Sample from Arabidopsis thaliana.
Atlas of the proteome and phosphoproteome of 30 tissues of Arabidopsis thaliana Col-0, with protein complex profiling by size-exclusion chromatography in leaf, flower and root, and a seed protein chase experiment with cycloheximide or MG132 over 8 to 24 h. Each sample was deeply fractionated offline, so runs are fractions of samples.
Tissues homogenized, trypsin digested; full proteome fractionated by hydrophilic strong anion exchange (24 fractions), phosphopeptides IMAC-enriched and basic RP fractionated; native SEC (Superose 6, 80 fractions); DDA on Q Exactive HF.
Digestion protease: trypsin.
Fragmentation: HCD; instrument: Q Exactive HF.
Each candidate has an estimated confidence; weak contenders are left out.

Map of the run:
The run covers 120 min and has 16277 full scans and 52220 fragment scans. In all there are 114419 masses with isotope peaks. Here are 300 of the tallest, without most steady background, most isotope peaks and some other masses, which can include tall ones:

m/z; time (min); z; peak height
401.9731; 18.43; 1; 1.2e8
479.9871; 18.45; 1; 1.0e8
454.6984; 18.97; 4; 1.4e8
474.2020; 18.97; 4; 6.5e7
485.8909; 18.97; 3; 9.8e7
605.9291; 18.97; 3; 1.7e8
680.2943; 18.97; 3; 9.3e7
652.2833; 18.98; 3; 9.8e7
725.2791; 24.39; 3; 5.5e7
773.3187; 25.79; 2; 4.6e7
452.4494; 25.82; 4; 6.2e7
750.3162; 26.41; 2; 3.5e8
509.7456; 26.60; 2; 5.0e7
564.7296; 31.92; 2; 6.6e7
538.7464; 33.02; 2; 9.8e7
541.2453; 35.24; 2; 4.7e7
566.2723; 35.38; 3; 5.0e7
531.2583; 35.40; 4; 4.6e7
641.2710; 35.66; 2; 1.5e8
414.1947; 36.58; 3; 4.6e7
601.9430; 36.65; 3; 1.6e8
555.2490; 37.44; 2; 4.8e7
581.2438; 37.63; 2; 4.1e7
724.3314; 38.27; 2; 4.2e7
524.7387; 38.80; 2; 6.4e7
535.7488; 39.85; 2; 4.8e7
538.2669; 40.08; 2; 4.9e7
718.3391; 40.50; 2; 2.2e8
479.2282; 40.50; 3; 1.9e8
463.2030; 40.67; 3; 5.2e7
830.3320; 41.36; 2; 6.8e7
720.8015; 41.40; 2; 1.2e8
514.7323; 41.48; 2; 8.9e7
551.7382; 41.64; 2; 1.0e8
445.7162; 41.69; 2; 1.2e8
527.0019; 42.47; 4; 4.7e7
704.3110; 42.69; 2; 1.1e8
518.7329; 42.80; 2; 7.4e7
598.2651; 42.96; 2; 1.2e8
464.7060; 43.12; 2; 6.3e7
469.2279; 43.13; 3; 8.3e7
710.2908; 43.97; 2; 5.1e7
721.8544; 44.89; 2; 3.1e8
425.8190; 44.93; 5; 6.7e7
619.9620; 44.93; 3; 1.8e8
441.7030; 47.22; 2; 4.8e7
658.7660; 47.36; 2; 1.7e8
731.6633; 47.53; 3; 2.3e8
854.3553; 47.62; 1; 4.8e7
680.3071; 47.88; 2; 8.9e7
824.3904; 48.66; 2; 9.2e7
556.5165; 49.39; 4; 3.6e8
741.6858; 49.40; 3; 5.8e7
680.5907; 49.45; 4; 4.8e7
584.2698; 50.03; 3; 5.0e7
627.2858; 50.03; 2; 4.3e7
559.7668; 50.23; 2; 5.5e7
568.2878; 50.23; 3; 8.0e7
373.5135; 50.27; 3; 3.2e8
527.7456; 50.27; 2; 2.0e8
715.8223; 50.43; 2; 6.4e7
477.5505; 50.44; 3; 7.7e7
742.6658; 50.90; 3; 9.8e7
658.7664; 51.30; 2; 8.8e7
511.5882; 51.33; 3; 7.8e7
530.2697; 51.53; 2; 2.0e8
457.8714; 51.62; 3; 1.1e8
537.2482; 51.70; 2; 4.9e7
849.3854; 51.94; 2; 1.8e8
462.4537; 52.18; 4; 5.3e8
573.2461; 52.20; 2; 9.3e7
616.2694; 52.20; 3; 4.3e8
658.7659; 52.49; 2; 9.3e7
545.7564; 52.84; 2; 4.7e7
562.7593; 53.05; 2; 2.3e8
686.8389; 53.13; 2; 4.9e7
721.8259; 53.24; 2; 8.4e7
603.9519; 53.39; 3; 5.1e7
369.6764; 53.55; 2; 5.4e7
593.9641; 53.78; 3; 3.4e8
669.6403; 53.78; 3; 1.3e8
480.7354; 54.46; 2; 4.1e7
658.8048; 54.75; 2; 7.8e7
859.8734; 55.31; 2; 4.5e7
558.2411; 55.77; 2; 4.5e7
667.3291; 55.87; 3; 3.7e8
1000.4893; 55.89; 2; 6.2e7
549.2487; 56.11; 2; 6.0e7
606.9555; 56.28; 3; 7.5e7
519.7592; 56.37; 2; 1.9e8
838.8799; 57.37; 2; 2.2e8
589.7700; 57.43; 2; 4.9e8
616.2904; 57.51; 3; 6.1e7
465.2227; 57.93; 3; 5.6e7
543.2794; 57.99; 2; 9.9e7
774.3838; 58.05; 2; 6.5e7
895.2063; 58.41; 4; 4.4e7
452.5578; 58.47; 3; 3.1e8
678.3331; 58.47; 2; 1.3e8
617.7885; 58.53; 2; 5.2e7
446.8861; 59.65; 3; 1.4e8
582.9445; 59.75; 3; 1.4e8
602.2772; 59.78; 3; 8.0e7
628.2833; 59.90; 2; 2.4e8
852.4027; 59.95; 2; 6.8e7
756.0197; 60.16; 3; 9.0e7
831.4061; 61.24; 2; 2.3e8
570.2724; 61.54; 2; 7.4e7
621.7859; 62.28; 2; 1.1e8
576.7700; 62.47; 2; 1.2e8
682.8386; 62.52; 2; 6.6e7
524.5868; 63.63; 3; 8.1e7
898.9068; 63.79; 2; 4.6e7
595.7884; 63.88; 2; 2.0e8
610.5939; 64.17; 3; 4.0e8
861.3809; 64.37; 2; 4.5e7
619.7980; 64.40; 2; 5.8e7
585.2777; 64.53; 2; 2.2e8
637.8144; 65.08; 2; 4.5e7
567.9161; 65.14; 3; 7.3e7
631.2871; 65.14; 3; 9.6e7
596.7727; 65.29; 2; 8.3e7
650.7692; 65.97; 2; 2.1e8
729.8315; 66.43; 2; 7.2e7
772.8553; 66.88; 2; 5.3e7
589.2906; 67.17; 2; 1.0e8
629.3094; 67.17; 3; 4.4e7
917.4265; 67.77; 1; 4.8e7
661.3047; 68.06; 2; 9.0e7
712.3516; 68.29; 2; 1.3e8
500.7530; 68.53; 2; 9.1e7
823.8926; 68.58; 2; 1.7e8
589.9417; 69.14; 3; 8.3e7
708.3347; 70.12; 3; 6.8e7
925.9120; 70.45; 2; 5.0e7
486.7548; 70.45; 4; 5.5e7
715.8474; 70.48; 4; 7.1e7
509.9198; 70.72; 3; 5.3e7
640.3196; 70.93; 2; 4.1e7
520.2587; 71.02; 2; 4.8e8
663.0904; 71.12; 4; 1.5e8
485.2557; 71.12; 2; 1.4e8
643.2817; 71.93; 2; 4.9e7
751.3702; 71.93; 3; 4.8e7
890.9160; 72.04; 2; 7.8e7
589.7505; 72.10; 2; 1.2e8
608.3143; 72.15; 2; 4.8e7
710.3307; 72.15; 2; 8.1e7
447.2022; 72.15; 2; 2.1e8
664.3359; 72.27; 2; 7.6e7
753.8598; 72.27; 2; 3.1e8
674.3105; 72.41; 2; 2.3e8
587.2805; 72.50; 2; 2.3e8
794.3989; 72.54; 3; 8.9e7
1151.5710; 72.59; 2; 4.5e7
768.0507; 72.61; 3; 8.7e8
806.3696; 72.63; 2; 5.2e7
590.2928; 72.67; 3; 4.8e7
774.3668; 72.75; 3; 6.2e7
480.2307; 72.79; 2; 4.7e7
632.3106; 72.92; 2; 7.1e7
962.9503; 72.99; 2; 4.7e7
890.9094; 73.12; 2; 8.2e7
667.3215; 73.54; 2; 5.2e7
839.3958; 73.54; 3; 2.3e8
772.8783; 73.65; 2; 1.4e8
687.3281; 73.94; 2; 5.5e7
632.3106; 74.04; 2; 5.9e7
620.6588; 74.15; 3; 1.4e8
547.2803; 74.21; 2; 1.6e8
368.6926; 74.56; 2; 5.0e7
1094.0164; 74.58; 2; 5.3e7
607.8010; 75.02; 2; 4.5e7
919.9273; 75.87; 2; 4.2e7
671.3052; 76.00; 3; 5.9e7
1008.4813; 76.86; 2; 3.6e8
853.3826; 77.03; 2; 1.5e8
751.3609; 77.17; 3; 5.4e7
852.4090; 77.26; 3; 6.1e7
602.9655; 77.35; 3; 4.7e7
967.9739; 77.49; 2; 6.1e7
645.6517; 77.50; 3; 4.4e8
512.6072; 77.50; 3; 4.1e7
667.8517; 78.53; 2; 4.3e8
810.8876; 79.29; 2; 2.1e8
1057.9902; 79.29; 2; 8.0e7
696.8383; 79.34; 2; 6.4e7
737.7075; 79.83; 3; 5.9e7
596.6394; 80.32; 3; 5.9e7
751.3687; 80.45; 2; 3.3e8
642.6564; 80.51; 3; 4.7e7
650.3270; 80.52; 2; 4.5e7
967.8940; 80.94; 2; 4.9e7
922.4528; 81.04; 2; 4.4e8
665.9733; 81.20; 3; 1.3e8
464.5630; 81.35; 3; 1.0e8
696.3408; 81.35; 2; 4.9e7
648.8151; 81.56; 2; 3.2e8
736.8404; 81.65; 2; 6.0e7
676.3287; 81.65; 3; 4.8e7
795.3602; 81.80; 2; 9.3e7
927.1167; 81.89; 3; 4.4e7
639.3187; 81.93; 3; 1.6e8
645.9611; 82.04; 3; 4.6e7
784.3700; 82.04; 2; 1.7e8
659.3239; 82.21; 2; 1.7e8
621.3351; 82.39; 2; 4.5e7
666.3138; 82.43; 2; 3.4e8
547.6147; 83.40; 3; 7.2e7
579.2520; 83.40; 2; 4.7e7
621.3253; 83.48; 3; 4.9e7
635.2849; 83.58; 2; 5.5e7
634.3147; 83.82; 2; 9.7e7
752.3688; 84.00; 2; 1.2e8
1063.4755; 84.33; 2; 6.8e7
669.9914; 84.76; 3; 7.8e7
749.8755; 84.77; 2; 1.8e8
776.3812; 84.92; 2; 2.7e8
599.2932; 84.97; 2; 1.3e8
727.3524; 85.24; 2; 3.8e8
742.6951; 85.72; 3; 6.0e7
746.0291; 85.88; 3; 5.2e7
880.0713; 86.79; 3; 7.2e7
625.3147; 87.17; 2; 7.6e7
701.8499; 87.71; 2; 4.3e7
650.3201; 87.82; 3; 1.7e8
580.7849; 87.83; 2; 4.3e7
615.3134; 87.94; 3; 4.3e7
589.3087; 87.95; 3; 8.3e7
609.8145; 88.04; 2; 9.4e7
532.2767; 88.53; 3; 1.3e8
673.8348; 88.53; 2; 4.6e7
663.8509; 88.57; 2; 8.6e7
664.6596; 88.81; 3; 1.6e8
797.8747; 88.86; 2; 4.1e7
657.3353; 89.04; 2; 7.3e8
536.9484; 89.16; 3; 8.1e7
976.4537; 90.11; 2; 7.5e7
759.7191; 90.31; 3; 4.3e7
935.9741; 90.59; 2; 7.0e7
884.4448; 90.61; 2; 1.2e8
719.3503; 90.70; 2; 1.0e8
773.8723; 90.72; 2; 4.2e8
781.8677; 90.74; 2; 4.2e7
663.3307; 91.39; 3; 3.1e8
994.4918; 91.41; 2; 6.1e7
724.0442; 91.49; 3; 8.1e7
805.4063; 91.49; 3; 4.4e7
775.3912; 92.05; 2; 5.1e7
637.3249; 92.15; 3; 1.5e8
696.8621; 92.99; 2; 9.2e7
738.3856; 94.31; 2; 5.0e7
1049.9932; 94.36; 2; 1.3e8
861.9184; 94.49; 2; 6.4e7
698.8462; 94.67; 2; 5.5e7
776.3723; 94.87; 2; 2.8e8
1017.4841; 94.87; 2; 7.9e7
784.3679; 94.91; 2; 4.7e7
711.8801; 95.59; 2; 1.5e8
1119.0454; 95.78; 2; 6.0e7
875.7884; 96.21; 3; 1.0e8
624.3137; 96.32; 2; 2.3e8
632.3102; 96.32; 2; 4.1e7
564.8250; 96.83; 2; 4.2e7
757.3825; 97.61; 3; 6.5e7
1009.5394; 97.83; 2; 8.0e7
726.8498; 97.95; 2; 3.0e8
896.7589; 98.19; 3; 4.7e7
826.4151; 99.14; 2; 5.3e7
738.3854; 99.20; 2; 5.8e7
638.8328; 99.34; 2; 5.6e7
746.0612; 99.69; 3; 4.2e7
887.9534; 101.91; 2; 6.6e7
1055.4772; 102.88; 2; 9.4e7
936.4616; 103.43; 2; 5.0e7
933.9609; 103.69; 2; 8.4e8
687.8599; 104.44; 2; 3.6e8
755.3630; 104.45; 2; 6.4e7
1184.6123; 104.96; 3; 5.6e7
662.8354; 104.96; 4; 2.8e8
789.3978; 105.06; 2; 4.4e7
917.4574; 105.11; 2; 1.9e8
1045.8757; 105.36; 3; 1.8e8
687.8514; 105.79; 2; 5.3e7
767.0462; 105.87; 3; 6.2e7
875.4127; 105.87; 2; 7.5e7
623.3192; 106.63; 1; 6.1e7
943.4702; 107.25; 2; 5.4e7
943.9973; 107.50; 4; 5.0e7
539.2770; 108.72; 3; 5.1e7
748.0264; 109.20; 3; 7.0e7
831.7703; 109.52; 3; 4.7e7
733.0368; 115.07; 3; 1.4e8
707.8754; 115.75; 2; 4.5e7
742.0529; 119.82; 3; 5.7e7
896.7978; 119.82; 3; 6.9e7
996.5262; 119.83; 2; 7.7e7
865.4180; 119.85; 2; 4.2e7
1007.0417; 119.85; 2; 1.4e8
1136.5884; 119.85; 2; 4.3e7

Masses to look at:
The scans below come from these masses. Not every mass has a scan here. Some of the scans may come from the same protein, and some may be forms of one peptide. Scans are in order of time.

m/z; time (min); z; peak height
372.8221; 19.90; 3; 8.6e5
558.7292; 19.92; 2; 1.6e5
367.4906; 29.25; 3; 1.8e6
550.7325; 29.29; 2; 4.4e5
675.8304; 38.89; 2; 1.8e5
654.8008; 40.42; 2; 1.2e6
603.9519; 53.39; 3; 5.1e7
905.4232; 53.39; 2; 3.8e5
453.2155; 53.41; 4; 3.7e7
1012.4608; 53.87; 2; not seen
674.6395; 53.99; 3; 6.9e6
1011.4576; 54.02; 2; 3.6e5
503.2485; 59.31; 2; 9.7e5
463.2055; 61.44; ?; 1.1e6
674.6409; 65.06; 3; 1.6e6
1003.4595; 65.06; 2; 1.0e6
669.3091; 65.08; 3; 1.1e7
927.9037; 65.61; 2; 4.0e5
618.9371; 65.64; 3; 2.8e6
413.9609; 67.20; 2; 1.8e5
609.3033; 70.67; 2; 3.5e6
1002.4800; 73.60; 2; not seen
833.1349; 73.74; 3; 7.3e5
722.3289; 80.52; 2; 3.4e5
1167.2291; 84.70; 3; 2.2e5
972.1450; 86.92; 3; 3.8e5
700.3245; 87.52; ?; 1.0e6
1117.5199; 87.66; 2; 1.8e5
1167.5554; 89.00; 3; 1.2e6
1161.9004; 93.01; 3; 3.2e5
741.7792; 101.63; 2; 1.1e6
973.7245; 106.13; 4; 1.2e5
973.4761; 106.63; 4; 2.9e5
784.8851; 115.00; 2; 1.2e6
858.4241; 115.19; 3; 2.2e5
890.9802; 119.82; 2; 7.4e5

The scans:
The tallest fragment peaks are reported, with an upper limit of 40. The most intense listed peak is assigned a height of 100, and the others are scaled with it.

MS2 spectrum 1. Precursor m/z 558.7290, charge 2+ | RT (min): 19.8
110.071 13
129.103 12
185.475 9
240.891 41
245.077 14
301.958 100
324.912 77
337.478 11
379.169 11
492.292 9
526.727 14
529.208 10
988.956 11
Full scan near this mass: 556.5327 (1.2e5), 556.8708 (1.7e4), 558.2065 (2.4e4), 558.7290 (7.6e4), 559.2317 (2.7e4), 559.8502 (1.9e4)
Candidate sequences:
1) DEFHEHM(+15.99)R - 0.90
Source protein: Pollen receptor-like kinase 4 (PRK4, Q9LJY0) (or a close relative)
Annotated peaks: 245.077 b2, 529.208 b4, 526.727 precursor-CH4SO++, 110.071 imm H

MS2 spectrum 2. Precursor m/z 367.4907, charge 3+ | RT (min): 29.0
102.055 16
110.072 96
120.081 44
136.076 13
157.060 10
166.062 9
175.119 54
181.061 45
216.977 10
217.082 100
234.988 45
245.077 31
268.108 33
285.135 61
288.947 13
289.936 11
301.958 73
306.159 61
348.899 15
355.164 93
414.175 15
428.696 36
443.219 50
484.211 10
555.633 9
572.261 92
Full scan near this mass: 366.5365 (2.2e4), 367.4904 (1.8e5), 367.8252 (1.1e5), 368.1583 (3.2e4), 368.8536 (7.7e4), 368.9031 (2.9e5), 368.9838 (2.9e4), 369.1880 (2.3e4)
Candidate sequences:
1) DEFHEHMR - 0.99
Source protein: Pollen receptor-like kinase 4 (PRK4, Q9LJY0) (or a close relative)
Annotated peaks: 175.119 y1, 306.159 y2, 443.219 y3, 572.261 y4, 355.164 y5++, 428.696 y6++, 245.077 b2, 484.211 y7-H2O++, 217.082 a2, 285.135 int FH, 414.175 int EFH, 102.055 imm E, 110.072 imm H, 120.081 imm F

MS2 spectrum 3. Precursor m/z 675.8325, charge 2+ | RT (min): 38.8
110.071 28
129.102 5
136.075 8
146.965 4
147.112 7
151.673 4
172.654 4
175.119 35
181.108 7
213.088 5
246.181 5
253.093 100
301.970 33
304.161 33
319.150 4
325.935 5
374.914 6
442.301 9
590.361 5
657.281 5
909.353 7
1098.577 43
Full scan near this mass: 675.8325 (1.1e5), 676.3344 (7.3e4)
Candidate sequences:
1) HDPDEEVSPVVK - 0.85
2) something unlisted - 0.15
Source protein: COBRA-like protein 6 (COBL6, O04500)
Annotated peaks: 147.112 y1, 246.181 y2, 442.301 y4, 1098.577 y10, 253.093 b2, 909.353 b8, 129.102 y1-H2O, 213.088 int DP, 110.071 imm H

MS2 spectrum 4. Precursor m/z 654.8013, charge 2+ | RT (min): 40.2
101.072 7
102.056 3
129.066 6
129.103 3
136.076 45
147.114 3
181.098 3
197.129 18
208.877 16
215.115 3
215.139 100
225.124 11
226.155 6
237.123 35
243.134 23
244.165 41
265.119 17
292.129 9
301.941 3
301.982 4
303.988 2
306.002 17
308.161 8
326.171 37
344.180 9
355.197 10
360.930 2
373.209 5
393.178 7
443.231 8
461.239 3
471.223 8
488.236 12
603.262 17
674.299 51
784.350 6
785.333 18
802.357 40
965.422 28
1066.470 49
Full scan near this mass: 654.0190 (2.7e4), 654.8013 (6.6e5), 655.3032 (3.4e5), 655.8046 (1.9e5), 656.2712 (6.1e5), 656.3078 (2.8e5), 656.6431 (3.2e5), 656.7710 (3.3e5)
Candidate sequences:
1) EITYQADDEPK - 0.99
Source protein: Probable LRR receptor-like serine/threonine-protein kinase At1g07650 (At1g07650, C0LGE0)
Annotated peaks: 147.114 y1, 244.165 y2, 373.209 y3, 488.236 y4, 603.262 y5, 674.299 y6, 802.357 y7, 965.422 y8, 1066.470 y9, 243.134 b2, 344.180 b3, 129.103 y1-H2O, 226.155 y2-H2O, 355.197 y3-H2O, 784.350 y7-H2O, 785.333 y7-NH3, 225.124 b2-H2O, 326.171 b3-H2O, 102.056 a1, 215.139 a2, 237.123 int TY-CO, 265.119 int TY, 292.129 int YQ, 393.178 int TYQ, 101.072 imm Q, 136.076 imm Y

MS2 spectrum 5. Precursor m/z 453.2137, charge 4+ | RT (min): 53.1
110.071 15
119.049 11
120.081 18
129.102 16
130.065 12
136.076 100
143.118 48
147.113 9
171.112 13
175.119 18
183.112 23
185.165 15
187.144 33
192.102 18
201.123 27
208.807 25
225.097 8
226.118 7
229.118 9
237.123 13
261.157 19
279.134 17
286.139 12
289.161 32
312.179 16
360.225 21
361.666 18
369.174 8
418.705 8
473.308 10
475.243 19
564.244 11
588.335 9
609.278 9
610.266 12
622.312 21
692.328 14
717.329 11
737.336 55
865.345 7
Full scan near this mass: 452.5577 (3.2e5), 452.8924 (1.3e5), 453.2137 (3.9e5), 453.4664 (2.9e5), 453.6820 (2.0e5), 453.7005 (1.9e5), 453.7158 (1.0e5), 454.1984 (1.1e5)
Candidate sequences:
1) YTLDLNKEEHYDNR - 0.60
2) something unlisted - 0.40
Source protein: Calcium-transporting ATPase 9, plasma membrane-type (ACA9, Q9LU41), if the peptide is right
Annotated peaks: 175.119 y1, 289.161 y2, 622.312 b10++, 237.123 a2, 110.071 imm H, 136.076 imm Y

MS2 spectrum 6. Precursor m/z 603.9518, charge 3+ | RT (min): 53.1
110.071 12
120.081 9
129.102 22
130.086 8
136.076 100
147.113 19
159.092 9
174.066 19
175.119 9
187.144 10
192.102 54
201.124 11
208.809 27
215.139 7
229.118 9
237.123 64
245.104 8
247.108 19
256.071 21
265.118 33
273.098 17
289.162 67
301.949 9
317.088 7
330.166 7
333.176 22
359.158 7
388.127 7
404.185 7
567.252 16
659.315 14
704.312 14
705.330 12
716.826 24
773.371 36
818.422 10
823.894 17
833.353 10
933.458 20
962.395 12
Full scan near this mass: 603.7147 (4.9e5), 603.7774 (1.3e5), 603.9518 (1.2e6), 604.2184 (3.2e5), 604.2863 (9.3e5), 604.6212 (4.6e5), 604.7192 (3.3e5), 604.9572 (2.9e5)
Candidate sequences:
1) YTLDLNKEEHYDNR - 0.99
Source protein: Calcium-transporting ATPase 9, plasma membrane-type (ACA9, Q9LU41)
Annotated peaks: 175.119 y1, 289.162 y2, 404.185 y3, 567.252 y4, 704.312 y5, 833.353 y6, 962.395 y7, 659.315 y10++, 716.826 y11++, 773.371 y12++, 823.894 y13++, 265.118 b2, 247.108 b2-H2O, 237.123 a2, 187.144 int TL-CO, 201.124 int LD-CO, 215.139 int TL, 229.118 int LD, 330.166 int TLD, 110.071 imm H, 136.076 imm Y

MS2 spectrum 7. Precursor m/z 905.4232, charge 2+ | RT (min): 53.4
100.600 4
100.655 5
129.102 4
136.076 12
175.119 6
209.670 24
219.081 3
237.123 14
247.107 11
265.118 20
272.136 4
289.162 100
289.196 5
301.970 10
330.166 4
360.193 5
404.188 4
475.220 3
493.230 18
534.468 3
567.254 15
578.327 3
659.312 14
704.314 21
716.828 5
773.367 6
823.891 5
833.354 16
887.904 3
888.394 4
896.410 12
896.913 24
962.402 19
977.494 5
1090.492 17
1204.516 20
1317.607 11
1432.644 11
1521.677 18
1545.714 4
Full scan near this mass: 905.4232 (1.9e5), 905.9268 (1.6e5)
Same neutral mass as scan 6, at another charge and at about the same time. Recurring here: scan 6's y4, y5, y6, y7, y10++, y11++, y12++ and y13++.
Candidate sequences:
1) YTLDLNKEEHYDNR - 0.99
Source protein: Calcium-transporting ATPase 9, plasma membrane-type (ACA9, Q9LU41)
Annotated peaks: 175.119 y1, 289.162 y2, 404.188 y3, 567.254 y4, 704.314 y5, 833.354 y6, 962.402 y7, 1090.492 y8, 1317.607 y10, 659.312 y10++, 1432.644 y11, 716.828 y11++, 1545.714 y12, 773.367 y12++, 823.891 y13++, 265.118 b2, 493.230 b4, 977.494 b8, 1521.677 b12, 272.136 y2-NH3, 247.107 b2-H2O, 360.193 b3-H2O, 475.220 b4-H2O, 237.123 a2, 896.410 precursor-H2O++, 896.913 precursor-NH3++, 330.166 int TLD, 136.076 imm Y

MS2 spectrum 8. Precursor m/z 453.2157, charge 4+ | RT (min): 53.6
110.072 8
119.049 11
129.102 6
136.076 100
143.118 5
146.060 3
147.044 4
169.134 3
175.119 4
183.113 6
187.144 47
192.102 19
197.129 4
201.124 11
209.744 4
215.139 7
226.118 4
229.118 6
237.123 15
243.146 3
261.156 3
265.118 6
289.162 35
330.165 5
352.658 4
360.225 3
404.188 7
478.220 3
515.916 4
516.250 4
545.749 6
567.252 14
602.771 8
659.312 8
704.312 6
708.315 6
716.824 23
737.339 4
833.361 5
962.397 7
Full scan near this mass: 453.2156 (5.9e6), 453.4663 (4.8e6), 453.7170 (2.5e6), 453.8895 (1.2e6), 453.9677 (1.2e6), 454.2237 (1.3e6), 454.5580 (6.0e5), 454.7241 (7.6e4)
Same neutral mass as scan 6, at another charge and at about the same time. Shared peaks include scan 6's y2, y3, y4, y5, y6, y7, y10++ and y11++.
Candidate sequences:
1) YTLDLNKEEHYDNR - 0.99
Source protein: Calcium-transporting ATPase 9, plasma membrane-type (ACA9, Q9LU41)
Annotated peaks: 175.119 y1, 289.162 y2, 404.188 y3, 567.252 y4, 704.312 y5, 352.658 y5++, 833.361 y6, 962.397 y7, 545.749 y8++, 602.771 y9++, 659.312 y10++, 716.824 y11++, 478.220 y11+++, 515.916 y12+++, 265.118 b2, 708.315 y11-NH3++, 237.123 a2, 187.144 int TL-CO, 197.129 int TL-H2O, 201.124 int LD-CO, 215.139 int TL, 229.118 int LD, 243.146 int NK, 330.165 int TLD, 110.072 imm H, 136.076 imm Y, 516.250 y12+++ M+1

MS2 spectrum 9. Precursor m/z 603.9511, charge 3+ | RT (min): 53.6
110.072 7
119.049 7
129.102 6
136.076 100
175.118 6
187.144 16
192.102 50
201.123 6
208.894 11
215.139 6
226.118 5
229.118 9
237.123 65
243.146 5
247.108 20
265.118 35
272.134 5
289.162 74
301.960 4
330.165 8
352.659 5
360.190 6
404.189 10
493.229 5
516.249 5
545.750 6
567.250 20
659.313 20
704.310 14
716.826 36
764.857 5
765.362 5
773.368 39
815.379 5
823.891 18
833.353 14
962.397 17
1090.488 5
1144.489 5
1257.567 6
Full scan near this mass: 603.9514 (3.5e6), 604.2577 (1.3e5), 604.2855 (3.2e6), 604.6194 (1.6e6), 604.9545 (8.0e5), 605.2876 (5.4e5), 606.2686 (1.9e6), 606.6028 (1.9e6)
The same neutral mass as scan 7, at another charge and at about the same time. The peaks in common include scan 7's y5, y6, y7, y8, y10++, y11++, y12++ and y13++.
Candidate sequences:
1) YTLDLNKEEHYDNR - 0.99
Source protein: Calcium-transporting ATPase 9, plasma membrane-type (ACA9, Q9LU41)
Annotated peaks: 175.118 y1, 289.162 y2, 404.189 y3, 567.250 y4, 704.310 y5, 352.659 y5++, 833.353 y6, 962.397 y7, 1090.488 y8, 545.750 y8++, 659.313 y10++, 716.826 y11++, 773.368 y12++, 823.891 y13++, 265.118 b2, 493.229 b4, 272.134 y2-NH3, 764.857 y12-NH3++, 815.379 y13-NH3++, 247.108 b2-H2O, 360.190 b3-H2O, 237.123 a2, 187.144 int TL-CO, 201.123 int LD-CO, 215.139 int TL, 229.118 int LD, 243.146 int NK, 330.165 int TLD, 110.072 imm H, 136.076 imm Y, 765.362 y12-NH3++ M+1

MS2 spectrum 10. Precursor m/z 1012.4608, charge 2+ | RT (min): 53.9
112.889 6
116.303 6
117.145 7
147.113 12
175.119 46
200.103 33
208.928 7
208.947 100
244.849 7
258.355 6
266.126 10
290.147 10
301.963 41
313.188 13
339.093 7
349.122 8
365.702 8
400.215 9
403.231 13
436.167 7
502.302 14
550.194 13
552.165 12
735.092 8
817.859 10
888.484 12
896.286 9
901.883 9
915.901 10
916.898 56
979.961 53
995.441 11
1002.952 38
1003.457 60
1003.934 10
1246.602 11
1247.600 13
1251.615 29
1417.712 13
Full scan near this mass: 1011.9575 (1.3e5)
Candidate sequences:
1) SNM(+15.99)EQGINEDEKEVIDR isolated at M+2 - 0.80
2) SNM(+15.99)EQGIN(+0.98)EDEKEVIDR isolated at M+1 - 0.10
Source protein: Calcium-transporting ATPase 9, plasma membrane-type (ACA9, Q9LU41)
Annotated peaks (first sequence): 175.119 y1, 290.147 y2, 403.231 y3, 502.302 y4, 888.484 y7, 1246.602 y10, 349.122 b3, 915.901 b16-NH3++, 1002.952 precursor-NH3++, 1003.457 precursor-NH3++ M+1, 1247.600 y10 M+1

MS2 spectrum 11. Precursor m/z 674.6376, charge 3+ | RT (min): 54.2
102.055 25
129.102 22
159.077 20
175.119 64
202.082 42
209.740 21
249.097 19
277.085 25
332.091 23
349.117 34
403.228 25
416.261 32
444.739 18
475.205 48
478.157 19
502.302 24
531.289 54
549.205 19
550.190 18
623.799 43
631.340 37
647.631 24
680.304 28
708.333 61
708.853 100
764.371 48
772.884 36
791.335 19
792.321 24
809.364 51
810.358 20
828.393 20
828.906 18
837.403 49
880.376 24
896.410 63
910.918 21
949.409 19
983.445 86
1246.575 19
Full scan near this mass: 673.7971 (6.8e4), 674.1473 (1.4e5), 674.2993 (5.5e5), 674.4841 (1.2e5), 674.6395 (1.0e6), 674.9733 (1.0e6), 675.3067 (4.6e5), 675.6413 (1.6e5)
Candidate sequences:
1) SNM(+15.99)EQGINEDEKEVIDR - 0.90
Source protein: Calcium-transporting ATPase 9, plasma membrane-type (ACA9, Q9LU41)
Annotated peaks: 175.119 y1, 403.228 y3, 502.302 y4, 631.340 y5, 444.739 y7++, 1246.575 y10, 623.799 y10++, 708.853 y12++, 772.884 y13++, 837.403 y14++, 910.918 y15++, 202.082 b2, 349.117 b3, 478.157 b4, 810.358 b14++, 764.371 y13-NH3++, 828.393 y14-H2O++, 332.091 b3-NH3, 277.085 int M(+15.99)E, 102.055 imm E

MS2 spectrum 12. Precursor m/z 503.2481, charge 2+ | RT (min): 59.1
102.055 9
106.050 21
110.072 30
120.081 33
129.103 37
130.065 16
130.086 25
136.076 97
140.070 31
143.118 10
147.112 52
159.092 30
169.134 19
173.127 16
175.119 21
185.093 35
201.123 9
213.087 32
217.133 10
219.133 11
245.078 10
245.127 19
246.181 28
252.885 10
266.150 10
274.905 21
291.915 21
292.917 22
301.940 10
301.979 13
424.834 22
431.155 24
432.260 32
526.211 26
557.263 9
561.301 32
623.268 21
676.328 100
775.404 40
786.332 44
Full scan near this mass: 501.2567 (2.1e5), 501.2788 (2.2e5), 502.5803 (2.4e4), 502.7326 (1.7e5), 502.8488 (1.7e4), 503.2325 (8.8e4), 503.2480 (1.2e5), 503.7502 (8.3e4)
Candidate sequences:
1) ETVDEWVK - 0.99
Source protein: Probable mediator of RNA polymerase II transcription subunit 26c (MED26C, F4KFC7)
Annotated peaks: 147.112 y1, 246.181 y2, 432.260 y3, 561.301 y4, 676.328 y5, 775.404 y6, 129.103 y1-H2O, 130.086 y1-NH3, 213.087 b2-H2O, 102.055 a1, 431.155 int DEW, 159.092 imm W

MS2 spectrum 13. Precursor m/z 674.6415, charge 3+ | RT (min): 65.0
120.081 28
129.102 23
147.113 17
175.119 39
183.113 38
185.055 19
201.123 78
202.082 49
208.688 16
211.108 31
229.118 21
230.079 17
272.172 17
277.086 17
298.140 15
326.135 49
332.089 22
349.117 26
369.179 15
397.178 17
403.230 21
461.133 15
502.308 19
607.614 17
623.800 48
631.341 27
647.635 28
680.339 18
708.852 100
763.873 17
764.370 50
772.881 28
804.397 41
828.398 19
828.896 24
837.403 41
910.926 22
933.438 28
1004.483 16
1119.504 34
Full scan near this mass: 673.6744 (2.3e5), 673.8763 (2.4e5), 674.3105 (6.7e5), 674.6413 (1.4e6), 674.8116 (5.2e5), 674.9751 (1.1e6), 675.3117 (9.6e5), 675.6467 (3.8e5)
The same precursor as scan 11, but 11 min later. Shared peaks include scan 11's y1, y3, y5, y10++, y12++, y13++, y14++ and y15++.
Candidate sequences:
1) SNM(+15.99)EQGINEDEKEVIDR - 0.99
Source protein: Calcium-transporting ATPase 9, plasma membrane-type (ACA9, Q9LU41)
Annotated peaks: 175.119 y1, 403.230 y3, 631.341 y5, 623.800 y10++, 680.339 y11++, 708.852 y12++, 772.881 y13++, 837.403 y14++, 910.926 y15++, 607.614 y15+++, 202.082 b2, 349.117 b3, 763.873 y13-H2O++, 764.370 y13-NH3++, 828.398 y14-H2O++, 828.896 y14-NH3++, 185.055 b2-NH3, 332.089 b3-NH3, 461.133 b4-NH3, 277.086 int M(+15.99)E
Another precursor seems to contribute: EVDAEFM(+15.99)YTVK [z=2] - 147.113 y1, 229.118 b2, 804.397 y6, 933.438 y7, 1004.483 y8, 1119.504 y9

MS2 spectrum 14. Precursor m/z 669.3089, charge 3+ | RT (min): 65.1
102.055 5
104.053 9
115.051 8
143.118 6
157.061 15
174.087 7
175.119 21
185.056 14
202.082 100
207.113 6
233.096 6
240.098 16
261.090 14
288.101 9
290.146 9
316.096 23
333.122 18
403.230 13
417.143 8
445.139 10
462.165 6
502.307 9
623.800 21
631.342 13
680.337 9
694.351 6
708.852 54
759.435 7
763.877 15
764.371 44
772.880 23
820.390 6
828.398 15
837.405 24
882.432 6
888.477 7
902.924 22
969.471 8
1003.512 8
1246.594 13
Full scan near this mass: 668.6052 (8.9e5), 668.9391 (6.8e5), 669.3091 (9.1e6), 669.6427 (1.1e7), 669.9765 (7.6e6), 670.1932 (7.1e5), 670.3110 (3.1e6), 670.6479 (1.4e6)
Against scan 11, the neutral mass is about 15.99 Da lighter. The peaks in common include scan 11's y1, y3, y5, y10, y10++, y12++, y13++ and y14++. Shifted by that mass, divided by the ion's charge: that scan's b3 to 333.122, b4 to 462.165, y15++ to 902.924.
Candidate sequences:
1) SNMEQGINEDEKEVIDR - 0.99
Source protein: Calcium-transporting ATPase 9, plasma membrane-type (ACA9, Q9LU41)
Annotated peaks: 175.119 y1, 290.146 y2, 403.230 y3, 631.342 y5, 759.435 y6, 888.477 y7, 1003.512 y8, 1246.594 y10, 623.800 y10++, 680.337 y11++, 708.852 y12++, 772.880 y13++, 837.405 y14++, 902.924 y15++, 202.082 b2, 333.122 b3, 462.165 b4, 763.877 y13-H2O++, 764.371 y13-NH3++, 828.398 y14-H2O++, 185.056 b2-NH3, 316.096 b3-NH3, 445.139 b4-NH3, 174.087 a2, 233.096 int ME-CO, 261.090 int ME, 102.055 imm E, 104.053 imm M

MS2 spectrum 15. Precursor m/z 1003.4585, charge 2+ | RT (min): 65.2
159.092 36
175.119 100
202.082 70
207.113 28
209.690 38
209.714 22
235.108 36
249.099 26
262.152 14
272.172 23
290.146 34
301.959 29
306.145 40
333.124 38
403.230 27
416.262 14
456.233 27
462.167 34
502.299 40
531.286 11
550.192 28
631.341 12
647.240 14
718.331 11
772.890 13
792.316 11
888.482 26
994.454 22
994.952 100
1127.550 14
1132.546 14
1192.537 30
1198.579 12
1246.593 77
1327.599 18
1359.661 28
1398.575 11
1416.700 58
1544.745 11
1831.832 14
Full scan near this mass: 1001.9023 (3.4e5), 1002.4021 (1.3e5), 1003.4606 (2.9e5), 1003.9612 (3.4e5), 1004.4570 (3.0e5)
Same neutral mass as scan 14, in a different charge state and at about the same time. The peaks in common include scan 14's b4, y1, y2, y3, y5, y7, y10 and y13++.
Candidate sequences:
1) SNMEQGINEDEKEVIDR - 0.99
Source protein: Calcium-transporting ATPase 9, plasma membrane-type (ACA9, Q9LU41)
Annotated peaks: 175.119 y1, 290.146 y2, 403.230 y3, 502.299 y4, 631.341 y5, 888.482 y7, 1132.546 y9, 1246.593 y10, 1359.661 y11, 1416.700 y12, 1544.745 y13, 772.890 y13++, 202.082 b2, 333.124 b3, 462.167 b4, 647.240 b6, 1831.832 b16, 994.454 precursor-H2O++, 994.952 precursor-NH3++

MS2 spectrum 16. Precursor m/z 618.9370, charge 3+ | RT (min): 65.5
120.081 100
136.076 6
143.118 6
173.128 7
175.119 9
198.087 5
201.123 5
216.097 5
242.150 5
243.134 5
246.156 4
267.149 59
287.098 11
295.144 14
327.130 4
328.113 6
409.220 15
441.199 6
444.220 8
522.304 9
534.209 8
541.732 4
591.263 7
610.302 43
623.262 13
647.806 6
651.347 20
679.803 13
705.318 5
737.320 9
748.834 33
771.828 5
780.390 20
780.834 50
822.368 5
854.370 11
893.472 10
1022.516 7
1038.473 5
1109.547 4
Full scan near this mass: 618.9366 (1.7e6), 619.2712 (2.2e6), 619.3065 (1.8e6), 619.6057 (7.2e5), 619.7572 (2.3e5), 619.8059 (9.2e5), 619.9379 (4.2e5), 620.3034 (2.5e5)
Candidate sequences:
1) FFSDIYSSADEDM(+15.99)RR - 0.99
Source protein: Protein SGT1 homolog B (SGT1B, Q9SUT5)
Annotated peaks: 175.119 y1, 541.732 y9++, 623.262 y10++, 679.803 y11++, 737.320 y12++, 780.834 y13++, 854.370 y14++, 295.144 b2, 591.263 y10-CH4SO++, 647.806 y11-CH4SO++, 705.318 y12-CH4SO++, 748.834 y13-CH4SO++, 771.828 y13-H2O++, 822.368 y14-CH4SO++, 267.149 a2, 120.081 imm F, 136.076 imm Y
Another precursor seems to contribute: QSELEEIYAR [z=2] - 216.097 b2, 246.156 y2, 409.220 y3, 522.304 y4, 651.347 y5, 780.390 y6, 893.472 y7, 1022.516 y8, 1109.547 y9

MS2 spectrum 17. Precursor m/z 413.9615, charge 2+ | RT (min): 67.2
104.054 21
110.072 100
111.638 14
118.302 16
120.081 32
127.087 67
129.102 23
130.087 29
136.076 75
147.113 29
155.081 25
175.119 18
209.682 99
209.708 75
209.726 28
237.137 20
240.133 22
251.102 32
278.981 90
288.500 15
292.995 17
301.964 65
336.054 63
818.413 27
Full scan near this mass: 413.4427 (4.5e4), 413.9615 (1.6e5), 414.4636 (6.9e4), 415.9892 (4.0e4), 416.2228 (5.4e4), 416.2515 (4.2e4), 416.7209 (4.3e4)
Candidate sequences: no reliable match

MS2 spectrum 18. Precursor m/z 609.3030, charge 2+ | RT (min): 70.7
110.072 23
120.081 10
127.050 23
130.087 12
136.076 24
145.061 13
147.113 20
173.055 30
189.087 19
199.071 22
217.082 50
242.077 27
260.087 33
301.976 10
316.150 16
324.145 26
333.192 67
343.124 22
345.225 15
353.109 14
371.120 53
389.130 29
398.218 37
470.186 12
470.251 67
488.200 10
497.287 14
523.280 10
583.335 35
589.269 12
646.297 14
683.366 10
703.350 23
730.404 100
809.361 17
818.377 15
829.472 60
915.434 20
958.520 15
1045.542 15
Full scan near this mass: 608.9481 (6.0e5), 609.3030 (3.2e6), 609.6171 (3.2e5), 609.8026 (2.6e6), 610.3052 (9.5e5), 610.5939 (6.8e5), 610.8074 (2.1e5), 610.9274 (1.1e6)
Candidate sequences:
1) GDSEVFIHWK - 0.99
Source protein: Calcium-transporting ATPase 9, plasma membrane-type (ACA9, Q9LU41)
Annotated peaks: 147.113 y1, 333.192 y2, 470.251 y3, 583.335 y4, 730.404 y5, 829.472 y6, 958.520 y7, 1045.542 y8, 523.280 y8++, 173.055 b2, 260.087 b3, 389.130 b4, 488.200 b5, 130.087 y1-NH3, 242.077 b3-H2O, 371.120 b4-H2O, 470.186 b5-H2O, 145.061 a2, 189.087 int SE-CO, 199.071 int SE-H2O, 217.082 int SE, 316.150 int SEV, 324.145 int HW, 398.218 int FIH, 497.287 int VFIH, 110.072 imm H, 120.081 imm F

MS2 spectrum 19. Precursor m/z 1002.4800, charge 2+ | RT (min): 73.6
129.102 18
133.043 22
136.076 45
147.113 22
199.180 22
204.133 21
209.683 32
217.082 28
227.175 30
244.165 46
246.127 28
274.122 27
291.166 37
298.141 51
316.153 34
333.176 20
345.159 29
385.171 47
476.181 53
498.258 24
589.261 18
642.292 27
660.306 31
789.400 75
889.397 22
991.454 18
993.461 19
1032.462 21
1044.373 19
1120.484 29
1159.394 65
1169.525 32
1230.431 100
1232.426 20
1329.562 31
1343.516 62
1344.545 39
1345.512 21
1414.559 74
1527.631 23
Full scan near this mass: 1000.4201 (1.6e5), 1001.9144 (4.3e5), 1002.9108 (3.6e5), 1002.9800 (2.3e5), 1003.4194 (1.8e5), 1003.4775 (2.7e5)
Candidate sequences:
1) ILYTALC(+57.02)HTDAYTW(+3.99)SGK - 0.35
2) something unlisted - 0.65
Source protein: Alcohol dehydrogenase class-3 (ADH2, Q96533), if the peptide is right
Annotated peaks: 147.113 y1, 204.133 y2, 291.166 y3, 1032.462 y9, 1169.525 y10, 1329.562 y11, 889.397 y15++, 227.175 b2, 129.102 y1-H2O, 199.180 a2, 345.159 int ALC(+57.02), 133.043 imm C(cam), 136.076 imm Y

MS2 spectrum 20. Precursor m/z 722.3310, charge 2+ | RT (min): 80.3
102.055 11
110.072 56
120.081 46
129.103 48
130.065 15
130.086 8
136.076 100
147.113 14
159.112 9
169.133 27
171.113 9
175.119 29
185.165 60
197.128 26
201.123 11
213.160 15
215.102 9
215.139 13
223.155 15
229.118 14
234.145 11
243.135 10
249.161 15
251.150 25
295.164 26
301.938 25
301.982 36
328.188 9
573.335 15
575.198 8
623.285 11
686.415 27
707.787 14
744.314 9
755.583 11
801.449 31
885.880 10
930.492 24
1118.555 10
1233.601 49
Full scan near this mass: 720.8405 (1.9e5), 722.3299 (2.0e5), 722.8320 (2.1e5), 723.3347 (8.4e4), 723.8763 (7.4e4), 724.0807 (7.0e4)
Candidate sequences: not identified

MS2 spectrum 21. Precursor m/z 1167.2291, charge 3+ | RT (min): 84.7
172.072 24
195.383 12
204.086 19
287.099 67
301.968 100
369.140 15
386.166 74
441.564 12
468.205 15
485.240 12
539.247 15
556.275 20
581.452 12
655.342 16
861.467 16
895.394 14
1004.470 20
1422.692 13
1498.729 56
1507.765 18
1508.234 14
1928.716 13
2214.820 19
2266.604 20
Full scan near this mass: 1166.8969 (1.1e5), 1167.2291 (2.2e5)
Candidate sequences:
1) NGDVVAVTGDGTNDAPALHEADIGLSM(+15.99)GISGTEVAK isolated at M+2 - 0.50
2) NGDVVAVTGDGTN(+0.98)DAPALHEADIGLSM(+15.99)GISGTEVAK isolated at M+1 - 0.05
3) something unlisted - 0.45
Source protein: Calcium-transporting ATPase 9, plasma membrane-type (ACA9, Q9LU41), if the peptide is right
Annotated peaks (first sequence): 861.467 y9, 172.072 b2, 287.099 b3, 386.166 b4, 485.240 b5, 556.275 b6, 655.342 b7, 369.140 b4-NH3, 468.205 b5-NH3, 539.247 b6-NH3

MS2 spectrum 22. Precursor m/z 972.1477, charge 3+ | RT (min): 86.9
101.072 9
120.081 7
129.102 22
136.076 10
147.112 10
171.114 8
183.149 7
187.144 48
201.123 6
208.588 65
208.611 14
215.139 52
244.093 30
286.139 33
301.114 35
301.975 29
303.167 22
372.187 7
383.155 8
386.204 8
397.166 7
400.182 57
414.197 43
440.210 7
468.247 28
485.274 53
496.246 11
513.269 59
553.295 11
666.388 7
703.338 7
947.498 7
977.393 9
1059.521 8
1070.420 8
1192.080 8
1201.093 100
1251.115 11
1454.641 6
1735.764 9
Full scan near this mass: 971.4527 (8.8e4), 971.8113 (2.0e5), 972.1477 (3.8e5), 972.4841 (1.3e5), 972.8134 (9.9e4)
Candidate sequences:
1) IGDQVPADGVLISGHSLAIDESSMTGESK isolated at M+1 - 0.90
Source protein: Calcium-transporting ATPase 9, plasma membrane-type (ACA9, Q9LU41)
Annotated peaks: 147.112 y1, 1070.420 y10, 1454.641 y14, 1735.764 y17, 1059.521 y21++, 1201.093 y24++, 171.114 b2, 286.139 b3, 414.197 b4, 513.269 b5, 129.102 y1-H2O, 1192.080 y24-H2O++, 397.166 b4-NH3, 496.246 b5-NH3, 386.204 a4, 485.274 a5, 244.093 int ADG, 301.114 int GDQ, 400.182 int GDQV, 440.210 int DQVP, 553.295 int PADGVL, 101.072 imm Q

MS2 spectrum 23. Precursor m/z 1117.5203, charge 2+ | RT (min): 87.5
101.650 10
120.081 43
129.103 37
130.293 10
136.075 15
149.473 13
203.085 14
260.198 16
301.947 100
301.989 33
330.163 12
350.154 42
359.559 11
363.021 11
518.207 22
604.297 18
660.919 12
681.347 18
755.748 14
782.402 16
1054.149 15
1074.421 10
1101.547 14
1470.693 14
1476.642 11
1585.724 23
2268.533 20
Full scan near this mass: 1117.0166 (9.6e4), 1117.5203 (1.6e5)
Candidate sequences:
1) AMFANIDTDNSGTITYEELK isolated at M+1 - 0.90
Source protein: Calcium-dependent protein kinase 9 (CPK9, Q38868) (or a close relative)
Annotated peaks: 260.198 y2, 681.347 y5, 782.402 y6, 1470.693 y13, 1585.724 y14, 203.085 b2, 350.154 b3, 129.103 y1-H2O, 518.207 b5-NH3, 120.081 imm F, 136.075 imm Y

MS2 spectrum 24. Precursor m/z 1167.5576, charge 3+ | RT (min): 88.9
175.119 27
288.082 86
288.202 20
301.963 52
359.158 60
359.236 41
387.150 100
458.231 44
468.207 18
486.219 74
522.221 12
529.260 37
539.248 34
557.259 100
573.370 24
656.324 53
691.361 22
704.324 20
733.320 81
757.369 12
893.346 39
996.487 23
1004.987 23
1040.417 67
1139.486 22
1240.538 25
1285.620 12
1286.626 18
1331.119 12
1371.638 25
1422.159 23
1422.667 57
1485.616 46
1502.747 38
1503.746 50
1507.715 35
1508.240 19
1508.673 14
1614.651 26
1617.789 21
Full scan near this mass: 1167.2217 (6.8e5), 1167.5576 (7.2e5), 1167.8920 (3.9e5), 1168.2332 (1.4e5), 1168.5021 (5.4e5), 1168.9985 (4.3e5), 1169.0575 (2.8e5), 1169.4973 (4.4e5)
Candidate sequences:
1) N(+0.98)GDVVAVTGDGTNDAPALHEADIGLSM(+15.99)GISGTEVAK isolated at M+2 - 0.60
2) something unlisted - 0.40
Source protein: Calcium-transporting ATPase 9, plasma membrane-type (ACA9, Q9LU41), if the peptide is right
Annotated peaks: 691.361 y7, 1285.620 y26++, 1371.638 y28++, 1422.159 y29++, 288.082 b3, 387.150 b4, 486.219 b5, 557.259 b6, 656.324 b7, 757.369 b8, 468.207 b5-H2O, 539.248 b6-H2O, 359.158 a4, 529.260 a6, 1422.667 y29++ M+1

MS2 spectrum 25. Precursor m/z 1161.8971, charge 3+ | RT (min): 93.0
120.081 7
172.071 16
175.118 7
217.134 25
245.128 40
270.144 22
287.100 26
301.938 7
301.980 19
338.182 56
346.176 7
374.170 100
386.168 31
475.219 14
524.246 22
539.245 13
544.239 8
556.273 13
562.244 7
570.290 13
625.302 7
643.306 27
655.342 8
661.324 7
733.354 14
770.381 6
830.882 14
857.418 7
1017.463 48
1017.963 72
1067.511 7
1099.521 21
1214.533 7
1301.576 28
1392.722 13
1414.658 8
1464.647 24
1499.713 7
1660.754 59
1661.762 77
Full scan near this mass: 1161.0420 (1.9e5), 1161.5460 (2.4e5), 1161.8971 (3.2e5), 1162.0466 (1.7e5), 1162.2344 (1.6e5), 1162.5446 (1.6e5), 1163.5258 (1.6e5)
Candidate sequences:
1) NGDVVAVTGDGTN(+0.98)DAPALHEADIGLSMGISGTEVAK isolated at M+1 - 0.45
2) NGDVVAVTGDGTNDAPALHEADIGLSMGISGTEVAK isolated at M+2 - 0.15
3) something unlisted - 0.40
Source protein: Calcium-transporting ATPase 9, plasma membrane-type (ACA9, Q9LU41), if the peptide is right
Annotated peaks (first sequence): 1414.658 y29++, 1499.713 y31++, 172.071 b2, 287.100 b3, 386.168 b4, 556.273 b6, 655.342 b7, 539.245 b6-NH3

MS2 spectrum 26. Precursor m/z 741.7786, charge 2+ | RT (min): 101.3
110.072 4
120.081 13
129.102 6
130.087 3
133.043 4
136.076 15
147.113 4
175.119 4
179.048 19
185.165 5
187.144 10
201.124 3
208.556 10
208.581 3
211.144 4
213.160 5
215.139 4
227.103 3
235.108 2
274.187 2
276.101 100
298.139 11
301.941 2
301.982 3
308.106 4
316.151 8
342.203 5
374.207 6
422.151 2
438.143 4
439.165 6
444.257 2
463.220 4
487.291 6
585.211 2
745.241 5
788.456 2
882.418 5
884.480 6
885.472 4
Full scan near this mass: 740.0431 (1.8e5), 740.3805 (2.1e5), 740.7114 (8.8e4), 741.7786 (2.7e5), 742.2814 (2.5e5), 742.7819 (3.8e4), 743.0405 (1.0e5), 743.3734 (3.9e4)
Candidate sequences:
1) DSLFC(+57.02)FC(+57.02)NYPC(+57.02) - 0.99
Source protein: Defensin-like protein 153 (LCR31, P82746)
Annotated peaks: 179.048 y1, 276.101 y2, 439.165 y3, 316.151 b3, 463.220 b4, 298.139 b3-H2O, 201.124 int SL, 308.106 int FC(+57.02), 422.151 int FC(+57.02)N, 438.143 int C(+57.02)NY, 585.211 int FC(+57.02)NY, 120.081 imm F, 133.043 imm C(cam), 136.076 imm Y

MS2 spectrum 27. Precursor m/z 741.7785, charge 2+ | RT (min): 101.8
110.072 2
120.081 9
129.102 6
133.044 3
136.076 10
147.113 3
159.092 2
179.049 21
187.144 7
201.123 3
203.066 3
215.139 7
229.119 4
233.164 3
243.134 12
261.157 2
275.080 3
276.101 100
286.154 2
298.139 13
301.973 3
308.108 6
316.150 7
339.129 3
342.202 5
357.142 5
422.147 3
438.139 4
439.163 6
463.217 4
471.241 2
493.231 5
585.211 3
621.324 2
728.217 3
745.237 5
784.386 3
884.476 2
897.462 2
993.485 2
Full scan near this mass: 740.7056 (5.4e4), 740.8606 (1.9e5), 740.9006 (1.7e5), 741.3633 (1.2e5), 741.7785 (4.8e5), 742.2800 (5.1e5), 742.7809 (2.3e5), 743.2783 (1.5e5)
The same precursor as scan 26. Recurring here: scan 26's b3, b4, y1, y2 and y3.
Candidate sequences:
1) DSLFC(+57.02)FC(+57.02)NYPC(+57.02) - 0.99
Source protein: Defensin-like protein 153 (LCR31, P82746)
Annotated peaks: 179.049 y1, 276.101 y2, 439.163 y3, 203.066 b2, 316.150 b3, 463.217 b4, 298.139 b3-H2O, 201.123 int SL, 233.164 int LF-CO, 261.157 int LF, 275.080 int C(+57.02)N, 308.108 int FC(+57.02), 422.147 int FC(+57.02)N, 585.211 int FC(+57.02)NY, 120.081 imm F, 133.044 imm C(cam), 136.076 imm Y

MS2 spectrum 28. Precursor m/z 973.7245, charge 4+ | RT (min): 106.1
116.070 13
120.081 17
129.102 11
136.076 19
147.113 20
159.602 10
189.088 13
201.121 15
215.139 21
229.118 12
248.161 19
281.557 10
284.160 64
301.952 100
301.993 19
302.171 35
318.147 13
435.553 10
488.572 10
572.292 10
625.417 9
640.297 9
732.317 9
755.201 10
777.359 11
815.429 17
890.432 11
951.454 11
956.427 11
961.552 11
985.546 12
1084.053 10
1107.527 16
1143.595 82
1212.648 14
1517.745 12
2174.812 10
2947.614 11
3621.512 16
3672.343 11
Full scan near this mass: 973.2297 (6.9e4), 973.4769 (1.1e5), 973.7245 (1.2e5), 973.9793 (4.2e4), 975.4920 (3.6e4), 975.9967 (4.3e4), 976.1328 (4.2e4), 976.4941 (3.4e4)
Candidate sequences:
1) STLLTM(+15.99)LTGTHSEAASYEFTTLTC(+57.02)IPGVIHYNDTK isolated at M+3 - 0.90
Source protein: Developmentally-regulated G-protein 1 (DRG1, Q9LQK0) (or a close relative)
Annotated peaks: 147.113 y1, 248.161 y2, 640.297 y5, 777.359 y6, 890.432 y7, 1143.595 y10, 572.292 y10++, 1517.745 y13, 189.088 b2, 302.171 b3, 129.102 y1-H2O, 116.070 y2-NH3++, 284.160 b3-H2O, 215.139 int TL, 120.081 imm F, 136.076 imm Y

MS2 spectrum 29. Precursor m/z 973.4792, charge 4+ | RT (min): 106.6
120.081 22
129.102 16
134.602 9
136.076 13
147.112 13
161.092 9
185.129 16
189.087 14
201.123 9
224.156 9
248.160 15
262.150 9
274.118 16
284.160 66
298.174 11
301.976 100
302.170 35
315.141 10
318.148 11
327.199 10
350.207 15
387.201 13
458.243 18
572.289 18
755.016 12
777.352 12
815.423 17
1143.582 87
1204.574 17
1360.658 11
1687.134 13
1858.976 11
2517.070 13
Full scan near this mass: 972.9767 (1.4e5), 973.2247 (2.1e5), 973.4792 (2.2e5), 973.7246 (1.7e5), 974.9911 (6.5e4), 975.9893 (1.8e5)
Candidate sequences:
1) STLLTM(+15.99)LTGTHSEAASYEFTTLTC(+57.02)IPGVIHYNDTK isolated at M+2 - 0.60
2) something unlisted - 0.40
Source protein: Developmentally-regulated G-protein 1 (DRG1, Q9LQK0) (or a close relative), if the peptide is right
Annotated peaks: 147.112 y1, 248.160 y2, 777.352 y6, 1143.582 y10, 572.289 y10++, 189.087 b2, 302.170 b3, 129.102 y1-H2O, 284.160 b3-H2O, 161.092 a2, 120.081 imm F, 136.076 imm Y

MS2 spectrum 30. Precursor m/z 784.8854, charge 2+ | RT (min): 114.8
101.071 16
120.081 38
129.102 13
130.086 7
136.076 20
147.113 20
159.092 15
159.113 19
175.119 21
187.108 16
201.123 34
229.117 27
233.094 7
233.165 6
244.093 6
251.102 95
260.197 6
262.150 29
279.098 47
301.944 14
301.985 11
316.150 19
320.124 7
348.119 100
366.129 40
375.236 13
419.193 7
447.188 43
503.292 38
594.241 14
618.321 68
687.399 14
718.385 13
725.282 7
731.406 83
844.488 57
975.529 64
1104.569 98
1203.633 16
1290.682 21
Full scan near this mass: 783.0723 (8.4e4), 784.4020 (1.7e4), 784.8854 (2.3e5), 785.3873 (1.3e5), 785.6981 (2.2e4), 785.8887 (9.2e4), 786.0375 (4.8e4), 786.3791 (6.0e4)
Candidate sequences:
1) DYSVEMILDQISR - 0.99
Source protein: Phosphatidate cytidylyltransferase 3 (CDS3, Q1PE48)
Annotated peaks: 175.119 y1, 262.150 y2, 375.236 y3, 503.292 y4, 618.321 y5, 731.406 y6, 844.488 y7, 975.529 y8, 1104.569 y9, 1203.633 y10, 1290.682 y11, 279.098 b2, 366.129 b3, 594.241 b5, 725.282 b6, 348.119 b3-H2O, 447.188 b4-H2O, 251.102 a2, 159.113 int SV-CO, 187.108 int SV, 201.123 int IS, 229.117 int VE, 244.093 int DQ, 316.150 int SVE, 101.071 imm Q, 136.076 imm Y

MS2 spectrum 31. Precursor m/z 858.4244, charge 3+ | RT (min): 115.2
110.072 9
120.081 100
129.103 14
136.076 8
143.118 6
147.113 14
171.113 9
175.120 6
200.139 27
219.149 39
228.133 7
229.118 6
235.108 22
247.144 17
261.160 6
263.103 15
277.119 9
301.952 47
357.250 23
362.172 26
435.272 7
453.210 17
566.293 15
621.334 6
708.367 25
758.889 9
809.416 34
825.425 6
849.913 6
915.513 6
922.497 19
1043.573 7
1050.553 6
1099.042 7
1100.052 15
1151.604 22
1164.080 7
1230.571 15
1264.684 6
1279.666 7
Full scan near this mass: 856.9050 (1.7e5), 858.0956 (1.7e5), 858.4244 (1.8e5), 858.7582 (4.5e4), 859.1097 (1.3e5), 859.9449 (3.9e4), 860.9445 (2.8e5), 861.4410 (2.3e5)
Candidate sequences: no reliable match

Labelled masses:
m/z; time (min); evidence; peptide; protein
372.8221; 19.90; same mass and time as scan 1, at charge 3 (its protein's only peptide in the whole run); DEFHEHM(+15.99)R; PRK4 (or a close relative) (rests on one peptide)
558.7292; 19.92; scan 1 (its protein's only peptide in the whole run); DEFHEHM(+15.99)R; PRK4 (or a close relative) (rests on one peptide)
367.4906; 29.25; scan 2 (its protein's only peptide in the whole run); DEFHEHMR; PRK4 (or a close relative) (rests on one peptide)
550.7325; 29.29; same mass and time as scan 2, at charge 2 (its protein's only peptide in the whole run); DEFHEHMR; PRK4 (or a close relative) (rests on one peptide)
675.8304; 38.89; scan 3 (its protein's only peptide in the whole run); HDPDEEVSPVVK; COBL6 (rests on one peptide)
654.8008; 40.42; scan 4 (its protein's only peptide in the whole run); EITYQADDEPK; At1g07650 (rests on one peptide)
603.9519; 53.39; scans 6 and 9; YTLDLNKEEHYDNR; ACA9
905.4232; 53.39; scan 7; YTLDLNKEEHYDNR; ACA9
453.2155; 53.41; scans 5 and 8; YTLDLNKEEHYDNR; ACA9
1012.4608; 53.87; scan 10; SNM(+15.99)EQGINEDEKEVIDR isolated at M+2 (uncertain); ACA9
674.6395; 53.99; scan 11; SNM(+15.99)EQGINEDEKEVIDR; ACA9
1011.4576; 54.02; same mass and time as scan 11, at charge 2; SNM(+15.99)EQGINEDEKEVIDR; ACA9
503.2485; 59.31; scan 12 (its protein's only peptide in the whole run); ETVDEWVK; MED26C (rests on one peptide)
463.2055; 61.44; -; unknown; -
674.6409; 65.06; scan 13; SNM(+15.99)EQGINEDEKEVIDR; ACA9
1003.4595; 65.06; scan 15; SNMEQGINEDEKEVIDR; ACA9
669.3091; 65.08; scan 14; SNMEQGINEDEKEVIDR; ACA9
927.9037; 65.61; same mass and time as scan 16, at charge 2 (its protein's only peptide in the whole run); FFSDIYSSADEDM(+15.99)RR; SGT1B (rests on one peptide)
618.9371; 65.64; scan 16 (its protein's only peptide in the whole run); FFSDIYSSADEDM(+15.99)RR; SGT1B (rests on one peptide)
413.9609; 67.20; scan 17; unknown; -
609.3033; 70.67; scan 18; GDSEVFIHWK; ACA9
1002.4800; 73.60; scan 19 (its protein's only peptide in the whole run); ILYTALC(+57.02)HTDAYTW(+3.99)SGK (only a guess); ADH2, if the peptide is right (rests on one peptide)
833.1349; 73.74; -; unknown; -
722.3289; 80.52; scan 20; unknown; -
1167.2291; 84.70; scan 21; NGDVVAVTGDGTNDAPALHEADIGLSM(+15.99)GISGTEVAK isolated at M+2 (uncertain); ACA9, if the peptide is right
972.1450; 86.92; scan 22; IGDQVPADGVLISGHSLAIDESSMTGESK isolated at M+1; ACA9
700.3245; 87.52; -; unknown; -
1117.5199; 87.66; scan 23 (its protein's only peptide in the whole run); AMFANIDTDNSGTITYEELK isolated at M+1; CPK9 (or a close relative) (rests on one peptide)
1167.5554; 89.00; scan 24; N(+0.98)GDVVAVTGDGTNDAPALHEADIGLSM(+15.99)GISGTEVAK isolated at M+2 (uncertain); ACA9, if the peptide is right
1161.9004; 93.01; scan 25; NGDVVAVTGDGTN(+0.98)DAPALHEADIGLSMGISGTEVAK isolated at M+1 (only a guess); ACA9, if the peptide is right
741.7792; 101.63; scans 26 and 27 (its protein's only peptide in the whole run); DSLFC(+57.02)FC(+57.02)NYPC(+57.02); LCR31 (rests on one peptide)
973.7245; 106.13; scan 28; STLLTM(+15.99)LTGTHSEAASYEFTTLTC(+57.02)IPGVIHYNDTK isolated at M+3; DRG1 (or a close relative)
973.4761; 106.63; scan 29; STLLTM(+15.99)LTGTHSEAASYEFTTLTC(+57.02)IPGVIHYNDTK isolated at M+2 (uncertain); DRG1 (or a close relative), if the peptide is right
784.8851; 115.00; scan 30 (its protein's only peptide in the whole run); DYSVEMILDQISR; CDS3 (rests on one peptide)
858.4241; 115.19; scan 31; unknown; -
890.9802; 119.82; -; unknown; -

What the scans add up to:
- Scans 6, 7, 8, 9, 10, 11, 13, 14, 15, 18 and 22: 4 peptides of Calcium-transporting ATPase 9, plasma membrane-type (ACA9, Q9LU41). These scans cover residues 76-89, 162-178, 298-326 and 606-615 of its 1086 residues. Scans 5, 21, 24 and 25 may belong here too.